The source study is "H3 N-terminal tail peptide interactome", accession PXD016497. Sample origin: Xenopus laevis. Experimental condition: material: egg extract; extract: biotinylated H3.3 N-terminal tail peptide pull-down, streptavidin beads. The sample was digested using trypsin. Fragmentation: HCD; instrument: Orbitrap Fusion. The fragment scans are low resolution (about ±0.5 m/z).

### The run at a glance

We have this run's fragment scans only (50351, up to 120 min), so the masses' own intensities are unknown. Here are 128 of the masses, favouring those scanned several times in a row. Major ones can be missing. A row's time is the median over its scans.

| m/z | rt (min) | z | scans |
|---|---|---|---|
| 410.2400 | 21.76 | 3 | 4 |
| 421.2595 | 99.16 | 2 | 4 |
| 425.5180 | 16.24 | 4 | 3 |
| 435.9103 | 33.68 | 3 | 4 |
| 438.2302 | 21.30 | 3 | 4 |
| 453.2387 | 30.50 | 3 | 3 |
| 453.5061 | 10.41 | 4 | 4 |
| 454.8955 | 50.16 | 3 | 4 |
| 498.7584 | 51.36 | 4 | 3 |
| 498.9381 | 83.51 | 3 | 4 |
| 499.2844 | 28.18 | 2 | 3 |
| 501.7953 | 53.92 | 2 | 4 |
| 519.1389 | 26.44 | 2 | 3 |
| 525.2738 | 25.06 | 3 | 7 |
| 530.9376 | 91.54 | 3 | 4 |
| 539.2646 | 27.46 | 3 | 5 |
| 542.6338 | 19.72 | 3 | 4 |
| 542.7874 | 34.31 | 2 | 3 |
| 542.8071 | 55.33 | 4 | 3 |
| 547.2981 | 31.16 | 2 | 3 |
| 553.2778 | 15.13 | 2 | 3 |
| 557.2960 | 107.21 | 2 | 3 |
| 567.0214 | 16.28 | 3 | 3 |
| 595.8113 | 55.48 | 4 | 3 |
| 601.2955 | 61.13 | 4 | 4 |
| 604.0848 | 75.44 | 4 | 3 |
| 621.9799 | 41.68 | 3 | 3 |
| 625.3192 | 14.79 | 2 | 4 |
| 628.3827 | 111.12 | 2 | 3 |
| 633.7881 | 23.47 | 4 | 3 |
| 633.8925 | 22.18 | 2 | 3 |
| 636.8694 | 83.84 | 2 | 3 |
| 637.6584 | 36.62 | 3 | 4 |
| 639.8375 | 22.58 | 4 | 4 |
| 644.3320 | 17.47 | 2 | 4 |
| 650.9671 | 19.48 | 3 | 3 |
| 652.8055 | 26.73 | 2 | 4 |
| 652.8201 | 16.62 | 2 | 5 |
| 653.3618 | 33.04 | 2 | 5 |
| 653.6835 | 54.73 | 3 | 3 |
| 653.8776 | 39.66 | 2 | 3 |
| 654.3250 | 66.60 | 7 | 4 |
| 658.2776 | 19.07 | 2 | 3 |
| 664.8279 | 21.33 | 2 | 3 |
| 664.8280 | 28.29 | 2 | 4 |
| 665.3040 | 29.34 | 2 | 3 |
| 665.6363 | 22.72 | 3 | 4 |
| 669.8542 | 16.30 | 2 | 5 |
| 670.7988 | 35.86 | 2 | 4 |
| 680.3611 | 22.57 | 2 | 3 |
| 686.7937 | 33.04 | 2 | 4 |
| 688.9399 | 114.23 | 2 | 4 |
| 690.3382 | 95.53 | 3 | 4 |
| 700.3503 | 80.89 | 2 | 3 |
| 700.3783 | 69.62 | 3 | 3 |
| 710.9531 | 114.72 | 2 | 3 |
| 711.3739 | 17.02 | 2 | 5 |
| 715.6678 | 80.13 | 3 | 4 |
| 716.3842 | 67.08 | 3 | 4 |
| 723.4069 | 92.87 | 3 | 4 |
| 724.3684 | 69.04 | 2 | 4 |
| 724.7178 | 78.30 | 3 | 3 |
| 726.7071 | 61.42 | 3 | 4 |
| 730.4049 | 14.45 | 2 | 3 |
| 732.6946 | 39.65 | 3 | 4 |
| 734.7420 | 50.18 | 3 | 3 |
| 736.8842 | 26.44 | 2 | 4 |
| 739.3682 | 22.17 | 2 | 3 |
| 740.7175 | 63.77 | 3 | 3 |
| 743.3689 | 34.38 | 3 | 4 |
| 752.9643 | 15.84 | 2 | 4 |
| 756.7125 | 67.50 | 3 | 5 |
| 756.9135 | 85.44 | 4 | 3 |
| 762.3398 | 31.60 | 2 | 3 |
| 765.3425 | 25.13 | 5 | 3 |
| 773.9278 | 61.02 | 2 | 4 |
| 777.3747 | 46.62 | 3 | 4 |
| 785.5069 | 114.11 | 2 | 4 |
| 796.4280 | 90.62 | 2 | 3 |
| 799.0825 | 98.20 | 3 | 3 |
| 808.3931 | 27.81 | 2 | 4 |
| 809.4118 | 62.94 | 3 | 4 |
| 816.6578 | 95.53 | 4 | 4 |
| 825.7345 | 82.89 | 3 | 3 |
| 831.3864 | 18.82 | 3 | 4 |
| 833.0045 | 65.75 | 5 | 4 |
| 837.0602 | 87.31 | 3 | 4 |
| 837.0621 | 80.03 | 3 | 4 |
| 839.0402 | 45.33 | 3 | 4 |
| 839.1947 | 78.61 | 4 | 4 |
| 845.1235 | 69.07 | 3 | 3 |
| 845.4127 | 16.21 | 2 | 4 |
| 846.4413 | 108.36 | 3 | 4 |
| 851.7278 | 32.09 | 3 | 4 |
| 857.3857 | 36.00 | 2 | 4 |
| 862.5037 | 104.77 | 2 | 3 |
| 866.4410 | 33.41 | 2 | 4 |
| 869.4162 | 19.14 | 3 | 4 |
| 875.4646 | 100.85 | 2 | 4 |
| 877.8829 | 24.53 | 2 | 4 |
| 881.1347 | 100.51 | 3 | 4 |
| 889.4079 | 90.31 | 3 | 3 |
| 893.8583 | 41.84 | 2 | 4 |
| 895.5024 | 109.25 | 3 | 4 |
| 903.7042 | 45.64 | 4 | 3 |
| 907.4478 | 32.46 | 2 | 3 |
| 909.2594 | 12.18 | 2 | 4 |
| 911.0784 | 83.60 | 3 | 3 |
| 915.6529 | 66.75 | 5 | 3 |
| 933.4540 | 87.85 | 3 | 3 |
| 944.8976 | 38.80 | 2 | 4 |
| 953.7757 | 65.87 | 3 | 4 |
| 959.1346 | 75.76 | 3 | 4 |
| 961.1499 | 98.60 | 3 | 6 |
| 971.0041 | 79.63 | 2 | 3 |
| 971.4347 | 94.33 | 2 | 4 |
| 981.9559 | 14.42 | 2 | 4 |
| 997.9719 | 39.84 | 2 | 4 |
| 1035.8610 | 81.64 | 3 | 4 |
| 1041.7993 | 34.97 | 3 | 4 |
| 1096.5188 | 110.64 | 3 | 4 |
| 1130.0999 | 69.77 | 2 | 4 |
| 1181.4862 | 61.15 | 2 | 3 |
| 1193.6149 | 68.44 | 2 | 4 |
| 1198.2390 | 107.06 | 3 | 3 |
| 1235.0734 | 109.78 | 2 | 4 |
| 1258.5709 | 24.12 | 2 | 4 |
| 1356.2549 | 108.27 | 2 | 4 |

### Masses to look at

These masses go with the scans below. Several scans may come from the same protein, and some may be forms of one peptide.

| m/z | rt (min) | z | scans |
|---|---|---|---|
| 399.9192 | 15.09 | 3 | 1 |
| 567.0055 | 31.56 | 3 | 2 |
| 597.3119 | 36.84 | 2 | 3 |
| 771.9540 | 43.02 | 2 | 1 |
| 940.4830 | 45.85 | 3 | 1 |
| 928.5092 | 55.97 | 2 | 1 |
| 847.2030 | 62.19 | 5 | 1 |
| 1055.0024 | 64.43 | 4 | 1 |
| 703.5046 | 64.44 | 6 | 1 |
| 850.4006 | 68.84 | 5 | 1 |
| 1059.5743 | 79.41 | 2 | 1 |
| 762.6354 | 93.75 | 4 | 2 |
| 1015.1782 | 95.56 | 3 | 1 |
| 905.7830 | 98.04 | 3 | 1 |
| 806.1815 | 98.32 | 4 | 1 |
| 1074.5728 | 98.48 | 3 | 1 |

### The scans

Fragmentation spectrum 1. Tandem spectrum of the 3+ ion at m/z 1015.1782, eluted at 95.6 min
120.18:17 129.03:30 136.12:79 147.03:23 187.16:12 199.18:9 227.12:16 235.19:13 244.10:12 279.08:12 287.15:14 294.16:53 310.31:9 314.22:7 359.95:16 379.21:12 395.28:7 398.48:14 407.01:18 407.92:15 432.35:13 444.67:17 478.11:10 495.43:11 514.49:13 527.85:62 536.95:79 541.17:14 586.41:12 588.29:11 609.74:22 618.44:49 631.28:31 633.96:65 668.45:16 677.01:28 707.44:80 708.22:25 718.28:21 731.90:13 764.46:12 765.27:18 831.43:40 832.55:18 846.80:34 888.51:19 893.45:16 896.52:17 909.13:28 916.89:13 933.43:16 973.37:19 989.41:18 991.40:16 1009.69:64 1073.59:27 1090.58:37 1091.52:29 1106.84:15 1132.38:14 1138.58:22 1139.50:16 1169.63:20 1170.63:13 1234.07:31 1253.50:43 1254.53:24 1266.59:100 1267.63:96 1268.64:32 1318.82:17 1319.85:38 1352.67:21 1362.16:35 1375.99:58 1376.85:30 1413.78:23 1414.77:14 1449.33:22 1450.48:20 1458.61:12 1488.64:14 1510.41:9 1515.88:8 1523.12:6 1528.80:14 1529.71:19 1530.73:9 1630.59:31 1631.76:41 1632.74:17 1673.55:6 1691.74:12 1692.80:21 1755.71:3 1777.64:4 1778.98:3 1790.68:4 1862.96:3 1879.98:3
Assignment: RFQAQSLGTTYVYDFPEMFRQALFK
Probability: 99%
Assigned peaks: 120.18 -> immonium F, 129.03 -> a1 or y1-H2O, 136.12 -> immonium Y, 147.03 -> y1, 287.15 -> b2-NH3, 294.16 -> y2, 444.67 -> b8^2, 478.11 -> y4, 495.43 -> b9^2, 588.29 -> y5-H2O, 631.28 -> b5, 633.96 -> y10^2, 677.01 -> b12^2, 707.44 -> y11^2, 718.28 -> b6, 765.27 -> y12^2, 831.43 -> b7, 832.55 -> b7 M+1, 846.80 -> y13^2, 888.51 -> b8, 989.41 -> b9, 1090.58 -> b10, 1091.52 -> b10 M+1, 1169.63 -> y9, 1170.63 -> y9 M+1, 1253.50 -> b11, 1254.53 -> b11 M+1, 1266.59 -> y10, 1267.63 -> y10 M+1, 1352.67 -> b12, 1375.99 -> b23^2, 1413.78 -> y11, 1414.77 -> y11 M+1, 1449.33 -> b24^2, 1515.88 -> b13, 1528.80 -> y12, 1630.59 -> b14, 1691.74 -> y13, 1777.64 -> b15, 1790.68 -> y14

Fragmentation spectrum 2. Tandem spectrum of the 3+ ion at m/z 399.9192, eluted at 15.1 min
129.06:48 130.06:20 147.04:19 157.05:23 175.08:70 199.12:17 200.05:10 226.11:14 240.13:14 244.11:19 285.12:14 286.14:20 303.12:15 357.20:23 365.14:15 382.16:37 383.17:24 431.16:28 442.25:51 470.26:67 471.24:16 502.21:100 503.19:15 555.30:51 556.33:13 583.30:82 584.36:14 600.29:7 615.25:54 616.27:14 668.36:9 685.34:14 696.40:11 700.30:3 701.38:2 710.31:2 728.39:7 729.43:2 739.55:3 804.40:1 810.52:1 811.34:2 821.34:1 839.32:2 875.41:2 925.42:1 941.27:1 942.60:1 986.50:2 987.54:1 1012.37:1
Assignment: RVTILIAQQR
Probability: 99%
Assigned peaks: 129.06 -> a1, 157.05 -> y1-H2O, 175.08 -> y1, 285.12 -> y2-H2O, 286.14 -> y2-NH3, 303.12 -> y2, 357.20 -> b3, 365.14 -> y6^2, 431.16 -> y3, 442.25 -> a4, 470.26 -> b4, 471.24 -> b4 M+1, 502.21 -> y4, 503.19 -> y4 M+1, 583.30 -> b5, 584.36 -> b5 M+1, 615.25 -> y5, 616.27 -> y5 M+1, 696.40 -> b6, 728.39 -> y6, 729.43 -> y6 M+1, 942.60 -> y8

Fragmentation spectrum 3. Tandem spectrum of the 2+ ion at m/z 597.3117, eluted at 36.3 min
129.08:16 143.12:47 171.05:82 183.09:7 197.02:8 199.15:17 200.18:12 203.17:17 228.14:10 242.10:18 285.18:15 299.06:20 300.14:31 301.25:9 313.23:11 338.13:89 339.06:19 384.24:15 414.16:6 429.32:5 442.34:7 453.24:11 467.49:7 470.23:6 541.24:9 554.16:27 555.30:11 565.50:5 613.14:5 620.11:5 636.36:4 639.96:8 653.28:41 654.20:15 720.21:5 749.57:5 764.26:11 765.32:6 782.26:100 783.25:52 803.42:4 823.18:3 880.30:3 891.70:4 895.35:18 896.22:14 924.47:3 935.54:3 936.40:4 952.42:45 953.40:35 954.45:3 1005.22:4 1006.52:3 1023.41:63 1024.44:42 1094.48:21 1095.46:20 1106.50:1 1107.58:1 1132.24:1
Assignment: VAAGIEVTDYR
Probability: 99%
Assigned peaks: 143.12 -> a2, 171.05 -> b2, 242.10 -> b3, 299.06 -> b4, 338.13 -> y2, 384.24 -> a5, 453.24 -> y3, 541.24 -> b6, 554.16 -> y4, 555.30 -> y4 M+1, 636.36 -> y5-NH3, 653.28 -> y5, 654.20 -> y5 M+1, 764.26 -> y6-H2O, 782.26 -> y6, 783.25 -> y6 M+1, 895.35 -> y7, 952.42 -> y8, 1006.52 -> y9-NH3, 1023.41 -> y9, 1024.44 -> y9 M+1, 1094.48 -> y10

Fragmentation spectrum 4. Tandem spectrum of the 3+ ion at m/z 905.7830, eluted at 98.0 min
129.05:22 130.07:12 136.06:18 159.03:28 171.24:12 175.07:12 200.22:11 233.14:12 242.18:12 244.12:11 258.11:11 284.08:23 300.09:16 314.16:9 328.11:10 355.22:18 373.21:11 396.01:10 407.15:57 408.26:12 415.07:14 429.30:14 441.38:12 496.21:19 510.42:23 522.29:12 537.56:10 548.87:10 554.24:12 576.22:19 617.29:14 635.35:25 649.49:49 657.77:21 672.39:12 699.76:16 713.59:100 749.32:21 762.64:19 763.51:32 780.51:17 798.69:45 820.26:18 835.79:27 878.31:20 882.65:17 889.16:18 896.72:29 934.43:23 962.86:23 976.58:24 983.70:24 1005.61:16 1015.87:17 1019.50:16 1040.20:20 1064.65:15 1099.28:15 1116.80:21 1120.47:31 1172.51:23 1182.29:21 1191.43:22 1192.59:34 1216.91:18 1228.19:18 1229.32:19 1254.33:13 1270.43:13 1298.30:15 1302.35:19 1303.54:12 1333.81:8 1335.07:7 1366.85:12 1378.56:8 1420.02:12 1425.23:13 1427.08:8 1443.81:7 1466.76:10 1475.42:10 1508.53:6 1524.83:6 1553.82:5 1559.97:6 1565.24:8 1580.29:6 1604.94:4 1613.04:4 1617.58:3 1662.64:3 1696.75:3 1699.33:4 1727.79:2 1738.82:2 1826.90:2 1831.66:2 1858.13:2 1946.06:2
Assignment: IGLAEELRHMFQVAWNNPSDPYK
Probability: 99%
Assigned peaks: 129.05 -> y1-H2O, 136.06 -> immonium Y, 159.03 -> immonium W, 171.24 -> b2, 284.08 -> b3, 355.22 -> b4, 407.15 -> y3, 408.26 -> y3 M+1, 510.42 -> b9^2, 522.29 -> y4, 649.49 -> b11^2, 713.59 -> b12^2, 798.69 -> b14^2, 820.26 -> y7, 882.65 -> b15-H2O^2 or b8, 934.43 -> y8, 1005.61 -> b17^2, 1019.50 -> b9, 1116.80 -> y18^2, 1120.47 -> y9, 1191.43 -> y10, 1216.91 -> y20^2, 1524.83 -> b13, 1696.75 -> y14

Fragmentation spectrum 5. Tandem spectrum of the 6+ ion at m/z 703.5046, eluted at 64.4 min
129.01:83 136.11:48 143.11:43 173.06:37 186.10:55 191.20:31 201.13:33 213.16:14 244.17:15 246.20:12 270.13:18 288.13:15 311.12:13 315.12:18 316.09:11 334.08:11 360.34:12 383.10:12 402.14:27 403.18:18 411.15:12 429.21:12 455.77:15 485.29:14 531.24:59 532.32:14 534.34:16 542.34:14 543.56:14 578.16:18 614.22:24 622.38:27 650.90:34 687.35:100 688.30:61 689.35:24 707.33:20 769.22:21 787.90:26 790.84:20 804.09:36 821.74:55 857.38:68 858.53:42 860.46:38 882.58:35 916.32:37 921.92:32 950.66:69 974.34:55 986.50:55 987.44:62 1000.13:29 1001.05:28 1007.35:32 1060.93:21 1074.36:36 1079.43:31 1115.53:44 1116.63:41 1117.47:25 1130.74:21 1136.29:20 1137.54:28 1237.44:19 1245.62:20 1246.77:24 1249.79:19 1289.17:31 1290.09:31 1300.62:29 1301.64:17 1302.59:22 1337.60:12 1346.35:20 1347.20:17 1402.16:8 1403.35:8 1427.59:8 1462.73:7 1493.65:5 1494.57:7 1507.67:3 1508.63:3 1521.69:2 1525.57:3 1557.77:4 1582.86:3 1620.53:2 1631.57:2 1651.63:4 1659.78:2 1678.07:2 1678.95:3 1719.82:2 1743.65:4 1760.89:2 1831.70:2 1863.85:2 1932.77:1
Assignment: ISSMNSAHCEHVEDEGESRYVLTDIIGKEEGIGVENLR
Probability: 99%
Assigned peaks: 136.11 -> immonium Y, 173.06 -> a2, 201.13 -> b2, 270.13 -> b3-H2O or y2-H2O, 288.13 -> b3 or y2, 402.14 -> y3, 429.21 -> y8^2, 531.24 -> y4, 532.32 -> y4 M+1, 622.38 -> y11^2, 650.90 -> y12^2, 687.35 -> y6, 787.90 -> y21^3 or b21^3, 857.38 -> y8, 858.53 -> y8 M+1, 974.34 -> y26^3, 986.50 -> y9, 1007.35 -> y27^3, 1115.53 -> y10, 1137.54 -> y20^2, 1237.44 -> b22^2, 1245.62 -> y22^2, 1300.62 -> y12, 1301.64 -> y12 M+1, 1402.16 -> b25^2, 1651.63 -> b15-H2O

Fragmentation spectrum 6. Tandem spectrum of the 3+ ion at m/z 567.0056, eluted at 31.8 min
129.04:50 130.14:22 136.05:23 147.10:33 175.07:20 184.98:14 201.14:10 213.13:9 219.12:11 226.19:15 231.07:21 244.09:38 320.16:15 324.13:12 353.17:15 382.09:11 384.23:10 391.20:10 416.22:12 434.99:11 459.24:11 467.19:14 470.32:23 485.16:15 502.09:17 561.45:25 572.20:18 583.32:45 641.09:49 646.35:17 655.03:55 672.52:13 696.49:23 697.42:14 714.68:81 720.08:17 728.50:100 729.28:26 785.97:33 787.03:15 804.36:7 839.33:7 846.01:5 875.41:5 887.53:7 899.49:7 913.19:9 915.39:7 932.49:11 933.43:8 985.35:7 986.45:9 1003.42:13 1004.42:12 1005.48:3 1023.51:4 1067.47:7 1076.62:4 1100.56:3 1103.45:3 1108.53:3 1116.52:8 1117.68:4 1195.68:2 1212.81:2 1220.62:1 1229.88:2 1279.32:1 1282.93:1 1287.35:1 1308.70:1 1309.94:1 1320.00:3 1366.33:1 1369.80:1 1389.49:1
Relative to scan 2, the neutral mass is about 501.26 Da heavier. Shared peaks include scan 2's b4, b5 and b6. Shifted by that mass: that scan's y2 to 804.36 (y6 here), y3 to 932.49 (y7 here), y4 to 1003.42 (y8 here), y5 to 1116.52 (y9 here).
Assignment: RVTILIAQQREFPK
Probability: 99%
Assigned peaks: 129.04 -> y1-H2O or a1, 147.10 -> y1, 226.19 -> y2-H2O, 244.09 -> y2, 384.23 -> b7^2, 391.20 -> y3, 467.19 -> y7^2, 470.32 -> b4, 583.32 -> b5, 646.35 -> b11-NH3^2 or b11-H2O^2, 655.03 -> b11^2, 696.49 -> b6, 728.50 -> b12^2, 804.36 -> y6, 915.39 -> y7-NH3, 932.49 -> y7, 933.43 -> y7 M+1, 986.45 -> y8-NH3, 1003.42 -> y8, 1023.51 -> b9, 1116.52 -> y9, 1117.68 -> y9 M+1, 1308.70 -> b11

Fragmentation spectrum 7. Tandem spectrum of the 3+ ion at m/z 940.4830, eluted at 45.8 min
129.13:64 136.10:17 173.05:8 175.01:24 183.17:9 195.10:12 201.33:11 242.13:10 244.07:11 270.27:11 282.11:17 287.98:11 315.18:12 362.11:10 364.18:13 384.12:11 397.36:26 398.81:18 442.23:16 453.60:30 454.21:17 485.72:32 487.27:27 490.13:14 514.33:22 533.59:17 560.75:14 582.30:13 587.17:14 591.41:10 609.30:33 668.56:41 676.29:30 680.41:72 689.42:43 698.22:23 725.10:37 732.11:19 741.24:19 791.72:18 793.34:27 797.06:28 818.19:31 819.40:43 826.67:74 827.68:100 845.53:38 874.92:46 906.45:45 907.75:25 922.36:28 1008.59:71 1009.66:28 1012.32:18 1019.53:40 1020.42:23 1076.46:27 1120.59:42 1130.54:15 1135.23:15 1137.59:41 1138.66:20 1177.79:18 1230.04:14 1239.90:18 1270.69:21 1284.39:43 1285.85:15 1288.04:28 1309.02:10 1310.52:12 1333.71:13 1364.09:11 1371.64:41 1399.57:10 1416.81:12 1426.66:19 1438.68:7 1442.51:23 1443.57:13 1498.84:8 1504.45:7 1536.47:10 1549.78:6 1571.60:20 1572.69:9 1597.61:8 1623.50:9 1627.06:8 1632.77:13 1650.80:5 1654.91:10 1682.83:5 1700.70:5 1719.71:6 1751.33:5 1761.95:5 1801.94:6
Assignment: AIIRHSDLITKEASFEYLQNEGER
Probability: 99%
Assigned peaks: 136.10 -> immonium Y, 175.01 -> y1, 270.27 -> a3, 397.36 -> b7^2, 453.60 -> b8^2, 454.21 -> b4, 490.13 -> y4, 587.17 -> y5-NH3, 591.41 -> b5, 676.29 -> y17^3, 680.41 -> b12-H2O^2, 689.42 -> b12^2, 725.10 -> b13^2, 732.11 -> y6, 793.34 -> b7, 845.53 -> y7, 906.45 -> b8 or b16^2, 1008.59 -> y8, 1009.66 -> y8 M+1, 1019.53 -> b9, 1020.42 -> b9 M+1, 1120.59 -> b10, 1137.59 -> y9, 1138.66 -> y9 M+1, 1230.04 -> b21^2, 1284.39 -> y10, 1371.64 -> y11, 1442.51 -> y12, 1443.57 -> y12 M+1, 1571.60 -> y13, 1572.69 -> y13 M+1, 1682.83 -> b15

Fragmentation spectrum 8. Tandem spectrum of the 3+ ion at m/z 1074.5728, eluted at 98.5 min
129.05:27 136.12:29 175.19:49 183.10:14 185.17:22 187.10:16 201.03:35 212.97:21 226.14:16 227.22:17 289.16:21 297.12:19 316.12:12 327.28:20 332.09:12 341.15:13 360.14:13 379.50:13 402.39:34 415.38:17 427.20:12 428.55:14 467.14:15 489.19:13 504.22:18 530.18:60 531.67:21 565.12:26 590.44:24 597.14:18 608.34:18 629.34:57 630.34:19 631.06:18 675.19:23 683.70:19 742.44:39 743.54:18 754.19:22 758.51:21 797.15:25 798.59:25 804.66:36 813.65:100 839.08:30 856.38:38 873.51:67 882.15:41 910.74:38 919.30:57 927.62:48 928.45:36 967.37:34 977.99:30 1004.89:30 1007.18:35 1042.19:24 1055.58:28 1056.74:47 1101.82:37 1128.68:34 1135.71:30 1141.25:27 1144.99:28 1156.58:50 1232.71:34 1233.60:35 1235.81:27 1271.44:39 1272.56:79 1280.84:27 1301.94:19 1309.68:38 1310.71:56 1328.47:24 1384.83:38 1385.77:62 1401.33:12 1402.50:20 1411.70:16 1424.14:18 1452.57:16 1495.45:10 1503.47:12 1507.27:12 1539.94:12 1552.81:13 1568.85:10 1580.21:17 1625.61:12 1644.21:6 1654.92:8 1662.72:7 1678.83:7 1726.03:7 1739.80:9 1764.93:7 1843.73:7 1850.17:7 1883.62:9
Assignment: SGEKYPKDILTYTELVLDTQGQLVQLNR
Probability: 99%
Assigned peaks: 136.12 -> immonium Y, 175.19 -> y1, 289.16 -> y2, 332.09 -> b6^2, 402.39 -> y3, 530.18 -> y4, 565.12 -> b5, 629.34 -> y5, 630.34 -> y5 M+1, 742.44 -> y6, 743.54 -> y6 M+1, 813.65 -> b14^2, 919.30 -> b16^2, 927.62 -> y8, 928.45 -> y8 M+1, 1055.58 -> y9, 1156.58 -> y10, 1232.71 -> b11, 1271.44 -> y11, 1280.84 -> y22^2, 1384.83 -> y12, 1625.61 -> b14, 1726.03 -> y15

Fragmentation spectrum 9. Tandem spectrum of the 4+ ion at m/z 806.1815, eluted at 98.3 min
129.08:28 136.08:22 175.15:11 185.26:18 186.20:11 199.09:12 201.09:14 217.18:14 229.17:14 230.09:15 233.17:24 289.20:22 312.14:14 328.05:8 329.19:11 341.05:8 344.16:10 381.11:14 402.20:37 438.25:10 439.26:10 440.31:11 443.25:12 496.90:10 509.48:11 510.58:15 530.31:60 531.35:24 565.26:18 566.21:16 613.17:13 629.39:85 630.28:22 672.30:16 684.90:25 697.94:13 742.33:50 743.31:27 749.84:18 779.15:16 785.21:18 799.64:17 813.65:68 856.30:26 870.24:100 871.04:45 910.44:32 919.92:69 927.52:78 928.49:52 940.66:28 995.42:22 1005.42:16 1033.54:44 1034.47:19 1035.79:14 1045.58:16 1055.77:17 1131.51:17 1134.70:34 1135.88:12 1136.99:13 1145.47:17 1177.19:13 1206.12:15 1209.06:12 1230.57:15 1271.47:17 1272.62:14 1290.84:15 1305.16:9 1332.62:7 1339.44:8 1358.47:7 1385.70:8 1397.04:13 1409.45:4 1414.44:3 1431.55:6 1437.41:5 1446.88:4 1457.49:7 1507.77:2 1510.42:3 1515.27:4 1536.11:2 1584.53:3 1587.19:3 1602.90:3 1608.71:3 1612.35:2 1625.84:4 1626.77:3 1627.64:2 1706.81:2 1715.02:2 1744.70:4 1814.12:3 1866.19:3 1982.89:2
The same neutral mass as scan 8, in a different charge state and at about the same time. Recurring here: scan 8's b14, b14^2, y1, y2, y4, y5, y6 and y8.
Assignment: SGEKYPKDILTYTELVLDTQGQLVQLNR
Probability: 98%
Assigned peaks: 136.08 -> immonium Y, 175.15 -> y1, 289.20 -> y2, 402.20 -> y3 or b4, 530.31 -> y4, 531.35 -> y4 M+1, 565.26 -> b5, 629.39 -> y5, 630.28 -> y5 M+1, 742.33 -> y6, 743.31 -> y6 M+1, 813.65 -> b14^2, 870.24 -> b15^2, 910.44 -> b16-H2O^2 or y8-NH3, 919.92 -> b16^2, 927.52 -> y8, 928.49 -> y8 M+1, 995.42 -> y17^2, 1033.54 -> b18^2, 1131.51 -> b10, 1515.27 -> b27-H2O^2, 1608.71 -> b14-NH3, 1625.84 -> b14, 1626.77 -> b14 M+1

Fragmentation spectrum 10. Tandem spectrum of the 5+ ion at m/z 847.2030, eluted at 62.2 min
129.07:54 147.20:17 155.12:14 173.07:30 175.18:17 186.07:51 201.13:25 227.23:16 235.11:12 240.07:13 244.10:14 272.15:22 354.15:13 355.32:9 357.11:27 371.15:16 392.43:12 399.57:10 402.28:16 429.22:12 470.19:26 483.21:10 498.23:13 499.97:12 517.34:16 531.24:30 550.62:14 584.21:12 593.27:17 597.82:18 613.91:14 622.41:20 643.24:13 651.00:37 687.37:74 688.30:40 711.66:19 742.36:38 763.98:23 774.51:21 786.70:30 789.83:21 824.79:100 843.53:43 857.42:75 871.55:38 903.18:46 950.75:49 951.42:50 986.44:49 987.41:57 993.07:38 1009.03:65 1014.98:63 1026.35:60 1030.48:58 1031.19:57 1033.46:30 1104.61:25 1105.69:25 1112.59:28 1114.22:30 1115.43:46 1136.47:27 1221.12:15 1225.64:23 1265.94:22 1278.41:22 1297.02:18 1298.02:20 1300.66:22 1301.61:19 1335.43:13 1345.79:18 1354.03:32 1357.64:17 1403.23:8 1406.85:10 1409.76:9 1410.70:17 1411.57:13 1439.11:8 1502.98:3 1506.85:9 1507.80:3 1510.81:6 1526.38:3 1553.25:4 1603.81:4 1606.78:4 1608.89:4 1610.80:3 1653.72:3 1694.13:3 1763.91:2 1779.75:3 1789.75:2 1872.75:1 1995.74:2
Compared with scan 5, the neutral mass is about 15.99 Da heavier. Recurring here: scan 5's y6, y8, y8^2, y9, y10, y11^2, y12 and y12^2.
Assignment: ISSM(ox)NSAHCEHVEDEGESRYVLTDIIGKEEGIGVENLR
Probability: 90%
Assigned peaks: 173.07 -> a2, 175.18 -> y1, 201.13 -> b2, 402.28 -> y3, 429.22 -> y8^2, 531.24 -> y4, 622.41 -> y11^2, 651.00 -> y12^2, 687.37 -> y6, 688.30 -> y6 M+1, 763.98 -> y14^2, 857.42 -> y8, 986.44 -> y9, 1115.43 -> y10, 1225.64 -> y11-H2O, 1300.66 -> y12, 1301.61 -> y12 M+1, 1354.03 -> b24^2

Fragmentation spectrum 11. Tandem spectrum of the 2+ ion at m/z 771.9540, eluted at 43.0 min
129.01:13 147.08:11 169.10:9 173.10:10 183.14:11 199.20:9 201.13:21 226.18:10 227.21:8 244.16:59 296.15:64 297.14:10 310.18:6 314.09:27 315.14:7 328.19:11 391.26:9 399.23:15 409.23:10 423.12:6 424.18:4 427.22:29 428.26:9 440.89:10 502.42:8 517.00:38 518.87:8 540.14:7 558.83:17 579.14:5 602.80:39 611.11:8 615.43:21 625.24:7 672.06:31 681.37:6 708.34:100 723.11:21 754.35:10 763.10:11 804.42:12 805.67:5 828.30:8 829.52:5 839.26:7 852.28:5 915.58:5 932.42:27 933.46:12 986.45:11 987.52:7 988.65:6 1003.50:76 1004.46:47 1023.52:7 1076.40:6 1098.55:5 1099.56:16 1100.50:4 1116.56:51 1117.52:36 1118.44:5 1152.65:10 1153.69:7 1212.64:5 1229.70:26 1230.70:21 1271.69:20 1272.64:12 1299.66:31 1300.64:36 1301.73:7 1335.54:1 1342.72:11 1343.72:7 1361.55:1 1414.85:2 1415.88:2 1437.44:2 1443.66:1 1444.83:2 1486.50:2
Against scan 6, the neutral mass is about 156.10 Da lighter. The peaks in common include scan 6's y1, y2, y3, y6, y7, y8 and y9. Shifted by that mass: scan 6's b4 to 314.09 (b3 here), b5 to 427.22 (b4 here), b11 to 1152.65 (b10 here).
Assignment: VTILIAQQREFPK
Probability: 99%
Assigned peaks: 129.01 -> y1-H2O, 147.08 -> y1, 173.10 -> a2, 183.14 -> b2-H2O, 201.13 -> b2, 226.18 -> y2-H2O, 244.16 -> y2, 296.15 -> b3-H2O, 314.09 -> b3, 391.26 -> y3, 399.23 -> a4, 409.23 -> b4-H2O, 427.22 -> b4, 428.26 -> b4 M+1, 502.42 -> y8^2, 558.83 -> y9^2, 615.43 -> y10^2, 672.06 -> y11^2, 763.10 -> p-H2O^2, 804.42 -> y6, 932.42 -> y7, 933.46 -> y7 M+1, 986.45 -> y8-NH3, 987.52 -> y8-NH3 M+1, 1003.50 -> y8, 1004.46 -> y8 M+1, 1023.52 -> b9, 1098.55 -> y9-H2O, 1099.56 -> y9-NH3, 1100.50 -> y9-NH3 M+1, 1116.56 -> y9, 1117.52 -> y9 M+1, 1152.65 -> b10, 1153.69 -> b10 M+1, 1212.64 -> y10-NH3, 1229.70 -> y10, 1230.70 -> y10 M+1, 1271.69 -> a11, 1299.66 -> b11, 1342.72 -> y11, 1343.72 -> y11 M+1

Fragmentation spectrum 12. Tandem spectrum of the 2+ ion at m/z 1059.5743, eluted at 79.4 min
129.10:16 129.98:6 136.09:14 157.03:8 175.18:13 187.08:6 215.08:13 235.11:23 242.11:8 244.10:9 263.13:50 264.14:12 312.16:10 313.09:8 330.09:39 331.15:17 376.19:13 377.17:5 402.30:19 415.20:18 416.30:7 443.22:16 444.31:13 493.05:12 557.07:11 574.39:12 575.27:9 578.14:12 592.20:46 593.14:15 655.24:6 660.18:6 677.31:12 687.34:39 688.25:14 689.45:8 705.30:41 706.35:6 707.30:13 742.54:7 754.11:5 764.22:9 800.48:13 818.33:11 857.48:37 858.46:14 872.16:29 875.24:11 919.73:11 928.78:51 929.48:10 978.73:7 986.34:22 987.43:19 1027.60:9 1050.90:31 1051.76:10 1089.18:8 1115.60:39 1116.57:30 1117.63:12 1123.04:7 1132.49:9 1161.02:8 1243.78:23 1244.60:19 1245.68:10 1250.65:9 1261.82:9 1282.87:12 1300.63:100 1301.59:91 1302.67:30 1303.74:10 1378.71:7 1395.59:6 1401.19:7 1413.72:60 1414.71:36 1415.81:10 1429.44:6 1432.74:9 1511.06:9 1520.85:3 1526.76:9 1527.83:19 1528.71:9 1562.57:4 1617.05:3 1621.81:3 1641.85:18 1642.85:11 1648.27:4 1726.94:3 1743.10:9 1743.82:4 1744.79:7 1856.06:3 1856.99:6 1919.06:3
Compared with scan 5, the neutral mass is about 2097.85 Da lighter. Shared peaks include that scan's y3, y6, y8, y10 and y12.
Assignment: YVLTDIIGKEEGIGVENLR
Probability: 99%
Assigned peaks: 157.03 -> y1-H2O, 175.18 -> y1, 235.11 -> a2, 263.13 -> b2, 376.19 -> b3, 402.30 -> y3, 574.39 -> b5-H2O, 592.20 -> b5, 593.14 -> b5 M+1, 677.31 -> a6, 687.34 -> y6, 688.25 -> y6 M+1, 705.30 -> b6, 706.35 -> b6 M+1, 800.48 -> y7 or b7-H2O, 818.33 -> b7, 857.48 -> y8, 858.46 -> y8 M+1, 872.16 -> y16^2, 928.78 -> y17^2, 1050.90 -> p-H2O^2, 1115.60 -> y10, 1116.57 -> y10 M+1, 1132.49 -> b10, 1243.78 -> y11, 1300.63 -> y12, 1301.59 -> y12 M+1, 1395.59 -> y13-H2O, 1413.72 -> y13, 1414.71 -> y13 M+1, 1526.76 -> y14, 1641.85 -> y15, 1642.85 -> y15 M+1, 1856.06 -> y17

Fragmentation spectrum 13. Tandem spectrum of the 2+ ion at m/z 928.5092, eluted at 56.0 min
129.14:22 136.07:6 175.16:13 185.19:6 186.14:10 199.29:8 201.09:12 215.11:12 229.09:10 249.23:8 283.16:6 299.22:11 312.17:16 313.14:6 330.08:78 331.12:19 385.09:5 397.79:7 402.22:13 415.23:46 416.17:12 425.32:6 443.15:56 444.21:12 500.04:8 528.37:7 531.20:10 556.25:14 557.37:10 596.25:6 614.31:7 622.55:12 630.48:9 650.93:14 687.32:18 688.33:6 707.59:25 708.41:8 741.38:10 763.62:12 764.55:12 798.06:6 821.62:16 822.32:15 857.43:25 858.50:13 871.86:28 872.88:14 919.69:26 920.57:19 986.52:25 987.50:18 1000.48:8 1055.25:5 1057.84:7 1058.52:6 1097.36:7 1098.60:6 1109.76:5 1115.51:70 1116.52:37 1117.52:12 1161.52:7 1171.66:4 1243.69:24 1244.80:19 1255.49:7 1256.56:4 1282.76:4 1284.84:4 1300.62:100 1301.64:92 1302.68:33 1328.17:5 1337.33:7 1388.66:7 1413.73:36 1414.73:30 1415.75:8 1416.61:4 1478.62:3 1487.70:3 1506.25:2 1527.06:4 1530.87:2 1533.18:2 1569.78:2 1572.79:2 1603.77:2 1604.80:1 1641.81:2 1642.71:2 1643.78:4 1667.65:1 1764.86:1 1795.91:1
Assignment: ITDIIGKEEGLGVENLR
Probability: 50%
Close rivals: LTDIIGKEEGIGVENLR [50%]
Assigned peaks (top candidate): 175.16 -> y1, 215.11 -> b2, 312.17 -> b3-H2O, 330.08 -> b3, 385.09 -> y3-NH3, 402.22 -> y3, 415.23 -> a4, 425.32 -> b4-H2O, 443.15 -> b4, 444.21 -> b4 M+1, 528.37 -> a5, 531.20 -> y4, 556.25 -> b5, 596.25 -> b6-NH3, 622.55 -> y11^2, 630.48 -> y5, 650.93 -> y12^2, 687.32 -> y6, 688.33 -> y6 M+1, 707.59 -> y13^2, 741.38 -> b7, 821.62 -> y15^2, 857.43 -> y8, 858.50 -> y8 M+1, 871.86 -> y16^2, 919.69 -> p-H2O^2, 986.52 -> y9, 987.50 -> y9 M+1, 1115.51 -> y10, 1116.52 -> y10 M+1, 1243.69 -> y11, 1244.80 -> y11 M+1, 1282.76 -> y12-H2O, 1300.62 -> y12, 1301.64 -> y12 M+1, 1413.73 -> y13, 1414.73 -> y13 M+1, 1641.81 -> y15

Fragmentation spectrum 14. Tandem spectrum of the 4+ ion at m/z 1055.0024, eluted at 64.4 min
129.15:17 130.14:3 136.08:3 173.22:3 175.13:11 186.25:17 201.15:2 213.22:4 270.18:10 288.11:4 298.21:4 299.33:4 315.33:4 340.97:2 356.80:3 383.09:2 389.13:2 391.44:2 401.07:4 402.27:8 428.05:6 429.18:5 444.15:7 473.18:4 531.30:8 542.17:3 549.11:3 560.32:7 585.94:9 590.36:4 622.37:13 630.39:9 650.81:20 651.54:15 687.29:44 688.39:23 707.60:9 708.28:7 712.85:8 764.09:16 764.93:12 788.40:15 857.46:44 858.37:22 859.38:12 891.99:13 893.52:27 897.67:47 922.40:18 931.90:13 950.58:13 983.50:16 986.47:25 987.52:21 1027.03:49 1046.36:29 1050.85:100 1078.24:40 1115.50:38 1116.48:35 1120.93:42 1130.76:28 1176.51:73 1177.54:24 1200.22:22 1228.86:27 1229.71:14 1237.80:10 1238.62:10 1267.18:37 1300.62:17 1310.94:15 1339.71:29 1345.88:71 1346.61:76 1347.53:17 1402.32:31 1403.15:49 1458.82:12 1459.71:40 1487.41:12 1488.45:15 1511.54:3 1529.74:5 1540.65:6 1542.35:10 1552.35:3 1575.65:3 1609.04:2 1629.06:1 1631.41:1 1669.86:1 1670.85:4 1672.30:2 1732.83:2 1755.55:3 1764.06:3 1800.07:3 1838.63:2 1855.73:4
Assignment: ISSMNSAHCEHVEDEGESRYVLTDIIGKEEGIGVENLR with an M+1 precursor
Probability: 80%
Close rivals: ISSMN(deam)SAHCEHVEDEGESRYVLTDIIGKEEGIGVENLR [5%]
Assigned peaks (top candidate): 136.08 -> immonium Y, 173.22 -> a2, 175.13 -> y1, 201.15 -> b2, 270.18 -> y2-H2O or b3-H2O, 402.27 -> y3, 531.30 -> y4, 622.37 -> y11^2, 630.39 -> y5, 650.81 -> y12^2, 687.29 -> y6, 688.39 -> y6 M+1, 707.60 -> y13^2, 764.09 -> y14^2, 857.46 -> y8, 858.37 -> y8 M+1, 897.67 -> b24^3, 986.47 -> y9, 1115.50 -> y10, 1120.93 -> b30^3, 1237.80 -> b22^2, 1300.62 -> y12, 1345.88 -> b24^2, 1402.32 -> b25^2, 1458.82 -> b26^2, 1487.41 -> b27^2, 1540.65 -> b14, 1542.35 -> b28-H2O^2, 1838.63 -> b17-NH3, 1855.73 -> b17

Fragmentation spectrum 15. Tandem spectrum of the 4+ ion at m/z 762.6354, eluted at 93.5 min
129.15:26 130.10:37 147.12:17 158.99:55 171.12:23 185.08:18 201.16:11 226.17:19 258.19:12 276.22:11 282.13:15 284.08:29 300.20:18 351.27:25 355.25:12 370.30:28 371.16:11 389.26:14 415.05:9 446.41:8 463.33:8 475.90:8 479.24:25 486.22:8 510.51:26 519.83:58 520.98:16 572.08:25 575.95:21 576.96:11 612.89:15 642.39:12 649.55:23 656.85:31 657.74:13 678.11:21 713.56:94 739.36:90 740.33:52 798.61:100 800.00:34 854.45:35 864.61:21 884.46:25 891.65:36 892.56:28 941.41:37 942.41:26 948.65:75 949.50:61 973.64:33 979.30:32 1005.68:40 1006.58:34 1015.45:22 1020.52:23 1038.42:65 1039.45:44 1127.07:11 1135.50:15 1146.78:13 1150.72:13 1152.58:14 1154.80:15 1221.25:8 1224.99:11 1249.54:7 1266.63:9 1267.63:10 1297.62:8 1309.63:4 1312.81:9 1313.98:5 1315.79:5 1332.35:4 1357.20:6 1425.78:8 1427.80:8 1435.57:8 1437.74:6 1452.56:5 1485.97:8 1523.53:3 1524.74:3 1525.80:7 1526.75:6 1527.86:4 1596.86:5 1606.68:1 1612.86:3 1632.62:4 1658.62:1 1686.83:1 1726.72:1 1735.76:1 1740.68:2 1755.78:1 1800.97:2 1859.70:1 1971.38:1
Compared with scan 4, the neutral mass is about 332.19 Da heavier. Recurring here: scan 4's b2, b3, b4, b9^2, b11^2, b12^2, b14^2 and b17^2. Shifted by that mass: that scan's y3 to 739.36 (y6 here), y4 to 854.45 (y7 here), y7 to 1152.58 (y10 here), y8 to 1266.63 (y11 here), y9 to 1452.56 (y12 here).
Assignment: IGLAEELRHMFQVAWNNPSDPYKGFK
Probability: 99%
Assigned peaks: 129.15 -> y1-H2O, 147.12 -> y1, 158.99 -> immonium W, 171.12 -> b2, 276.22 -> y2-H2O, 284.08 -> b3, 351.27 -> y3, 355.25 -> b4, 370.30 -> y6^2, 479.24 -> y4, 510.51 -> b9^2, 519.83 -> y9^2, 575.95 -> b10^2, 642.39 -> y5, 649.55 -> b11^2, 713.56 -> b12^2, 739.36 -> y6, 740.33 -> y6 M+1, 798.61 -> b14^2, 854.45 -> y7, 891.65 -> b15^2, 941.41 -> y8, 942.41 -> y8 M+1, 948.65 -> b16^2, 1005.68 -> b17^2, 1015.45 -> y17^2, 1020.52 -> y9-H2O, 1038.42 -> y9, 1039.45 -> y9 M+1, 1135.50 -> y10-NH3, 1150.72 -> b10, 1152.58 -> y10, 1249.54 -> y11-NH3, 1266.63 -> y11, 1297.62 -> b11, 1425.78 -> b12, 1435.57 -> y12-NH3, 1452.56 -> y12, 1523.53 -> y13

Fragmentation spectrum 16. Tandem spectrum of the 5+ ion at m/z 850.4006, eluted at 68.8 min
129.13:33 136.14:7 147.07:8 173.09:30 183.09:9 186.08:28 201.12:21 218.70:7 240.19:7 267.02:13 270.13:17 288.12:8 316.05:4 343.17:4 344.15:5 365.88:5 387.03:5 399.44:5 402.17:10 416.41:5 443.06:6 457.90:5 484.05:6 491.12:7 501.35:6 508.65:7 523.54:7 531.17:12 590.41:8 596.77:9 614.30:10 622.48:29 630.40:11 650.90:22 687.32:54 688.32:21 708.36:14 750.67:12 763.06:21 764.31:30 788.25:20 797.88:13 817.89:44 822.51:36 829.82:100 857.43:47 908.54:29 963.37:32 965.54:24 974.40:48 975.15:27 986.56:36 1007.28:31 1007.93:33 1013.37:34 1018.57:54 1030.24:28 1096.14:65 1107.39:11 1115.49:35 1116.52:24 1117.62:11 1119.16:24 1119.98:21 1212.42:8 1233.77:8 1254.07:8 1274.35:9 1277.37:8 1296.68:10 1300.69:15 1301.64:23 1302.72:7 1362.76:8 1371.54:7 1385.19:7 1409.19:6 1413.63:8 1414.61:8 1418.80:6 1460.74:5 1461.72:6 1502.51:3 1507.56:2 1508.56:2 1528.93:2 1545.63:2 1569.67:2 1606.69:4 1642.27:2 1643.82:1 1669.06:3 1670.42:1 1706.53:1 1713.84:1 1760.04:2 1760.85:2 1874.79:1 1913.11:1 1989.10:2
Against scan 5, the neutral mass is about 31.98 Da heavier. The peaks in common include scan 5's y8, y9, y10, y11^2, y12, y12^2, y26^3 and y27^3.
Assignment: ISSMNSAHC(diox)EHVEDEGESRYVLTDIIGKEEGIGVENLR
Probability: 65%
Close rivals: ISSM(diox)NSAHCEHVEDEGESRYVLTDIIGKEEGIGVENLR [20%]
Assigned peaks (top candidate): 136.14 -> immonium Y, 173.09 -> a2, 183.09 -> b2-H2O, 201.12 -> b2, 270.13 -> b3-H2O or y2-H2O, 288.12 -> y2 or b3, 344.15 -> y6^2, 402.17 -> y3, 531.17 -> y4, 622.48 -> y11^2, 630.40 -> y5, 650.90 -> y12^2, 687.32 -> y6, 688.32 -> y6 M+1, 764.31 -> y14^2, 857.43 -> y8, 963.37 -> b9, 974.40 -> y26^3, 986.56 -> y9, 1007.28 -> y27^3, 1096.14 -> y29^3, 1115.49 -> y10, 1116.52 -> y10 M+1, 1212.42 -> b11-NH3, 1274.35 -> y23^2, 1300.69 -> y12, 1409.19 -> b25-H2O^2, 1413.63 -> y13, 1414.61 -> y13 M+1, 1460.74 -> y26^2

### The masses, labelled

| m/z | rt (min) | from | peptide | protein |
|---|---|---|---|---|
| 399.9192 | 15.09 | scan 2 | RVTILIAQQR | acetyl-CoA carboxylase (A0A1L8HZX3) |
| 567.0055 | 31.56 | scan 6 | RVTILIAQQREFPK | acetyl-CoA carboxylase (A0A1L8HZX3) |
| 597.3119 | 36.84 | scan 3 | VAAGIEVTDYR | acetyl-CoA carboxylase (A0A1L8HZX3) |
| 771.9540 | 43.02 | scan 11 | VTILIAQQREFPK | acetyl-CoA carboxylase (A0A1L8HZX3) |
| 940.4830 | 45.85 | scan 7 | AIIRHSDLITKEASFEYLQNEGER | acetyl-CoA carboxylase (A0A1L8HZX3) |
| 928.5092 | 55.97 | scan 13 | ITDIIGKEEGLGVENLR (I or L uncertain) | acetyl-CoA carboxylase (A0A1L8HZX3) |
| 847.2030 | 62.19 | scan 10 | ISSM(ox)NSAHCEHVEDEGESRYVLTDIIGKEEGIGVENLR | acetyl-CoA carboxylase (A0A1L8HZX3) |
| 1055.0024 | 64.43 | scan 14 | ISSMNSAHCEHVEDEGESRYVLTDIIGKEEGIGVENLR with an M+1 precursor (modification uncertain) | acetyl-CoA carboxylase (A0A1L8HZX3) |
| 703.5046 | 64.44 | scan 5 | ISSMNSAHCEHVEDEGESRYVLTDIIGKEEGIGVENLR | acetyl-CoA carboxylase (A0A1L8HZX3) |
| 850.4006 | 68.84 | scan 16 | ISSMNSAHC(diox)EHVEDEGESRYVLTDIIGKEEGIGVENLR (site uncertain) | acetyl-CoA carboxylase (A0A1L8HZX3) |
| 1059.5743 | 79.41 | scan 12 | YVLTDIIGKEEGIGVENLR | acetyl-CoA carboxylase (A0A1L8HZX3) |
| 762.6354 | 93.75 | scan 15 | IGLAEELRHMFQVAWNNPSDPYKGFK | acetyl-CoA carboxylase (A0A1L8HZX3) |
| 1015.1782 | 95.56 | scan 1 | RFQAQSLGTTYVYDFPEMFRQALFK | acetyl-CoA carboxylase (A0A1L8HZX3) |
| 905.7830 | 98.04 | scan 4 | IGLAEELRHMFQVAWNNPSDPYK | acetyl-CoA carboxylase (A0A1L8HZX3) |
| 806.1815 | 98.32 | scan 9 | SGEKYPKDILTYTELVLDTQGQLVQLNR | acetyl-CoA carboxylase (A0A1L8HZX3) |
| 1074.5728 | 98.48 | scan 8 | SGEKYPKDILTYTELVLDTQGQLVQLNR | acetyl-CoA carboxylase (A0A1L8HZX3) |

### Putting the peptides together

- Scans 1, 2, 3, 4, 5, 6, 7, 8, 9, 10, 11, 12, 13, 14, 15 and 16: 12 peptides of acetyl-CoA carboxylase (LOC108715603, A0A1L8HZX3). These scans cover residues 1428-1441, 1497-1507, 1512-1535, 1674-1698, 1702-1729, 1803-1828 and 1840-1877 of its 2426 residues.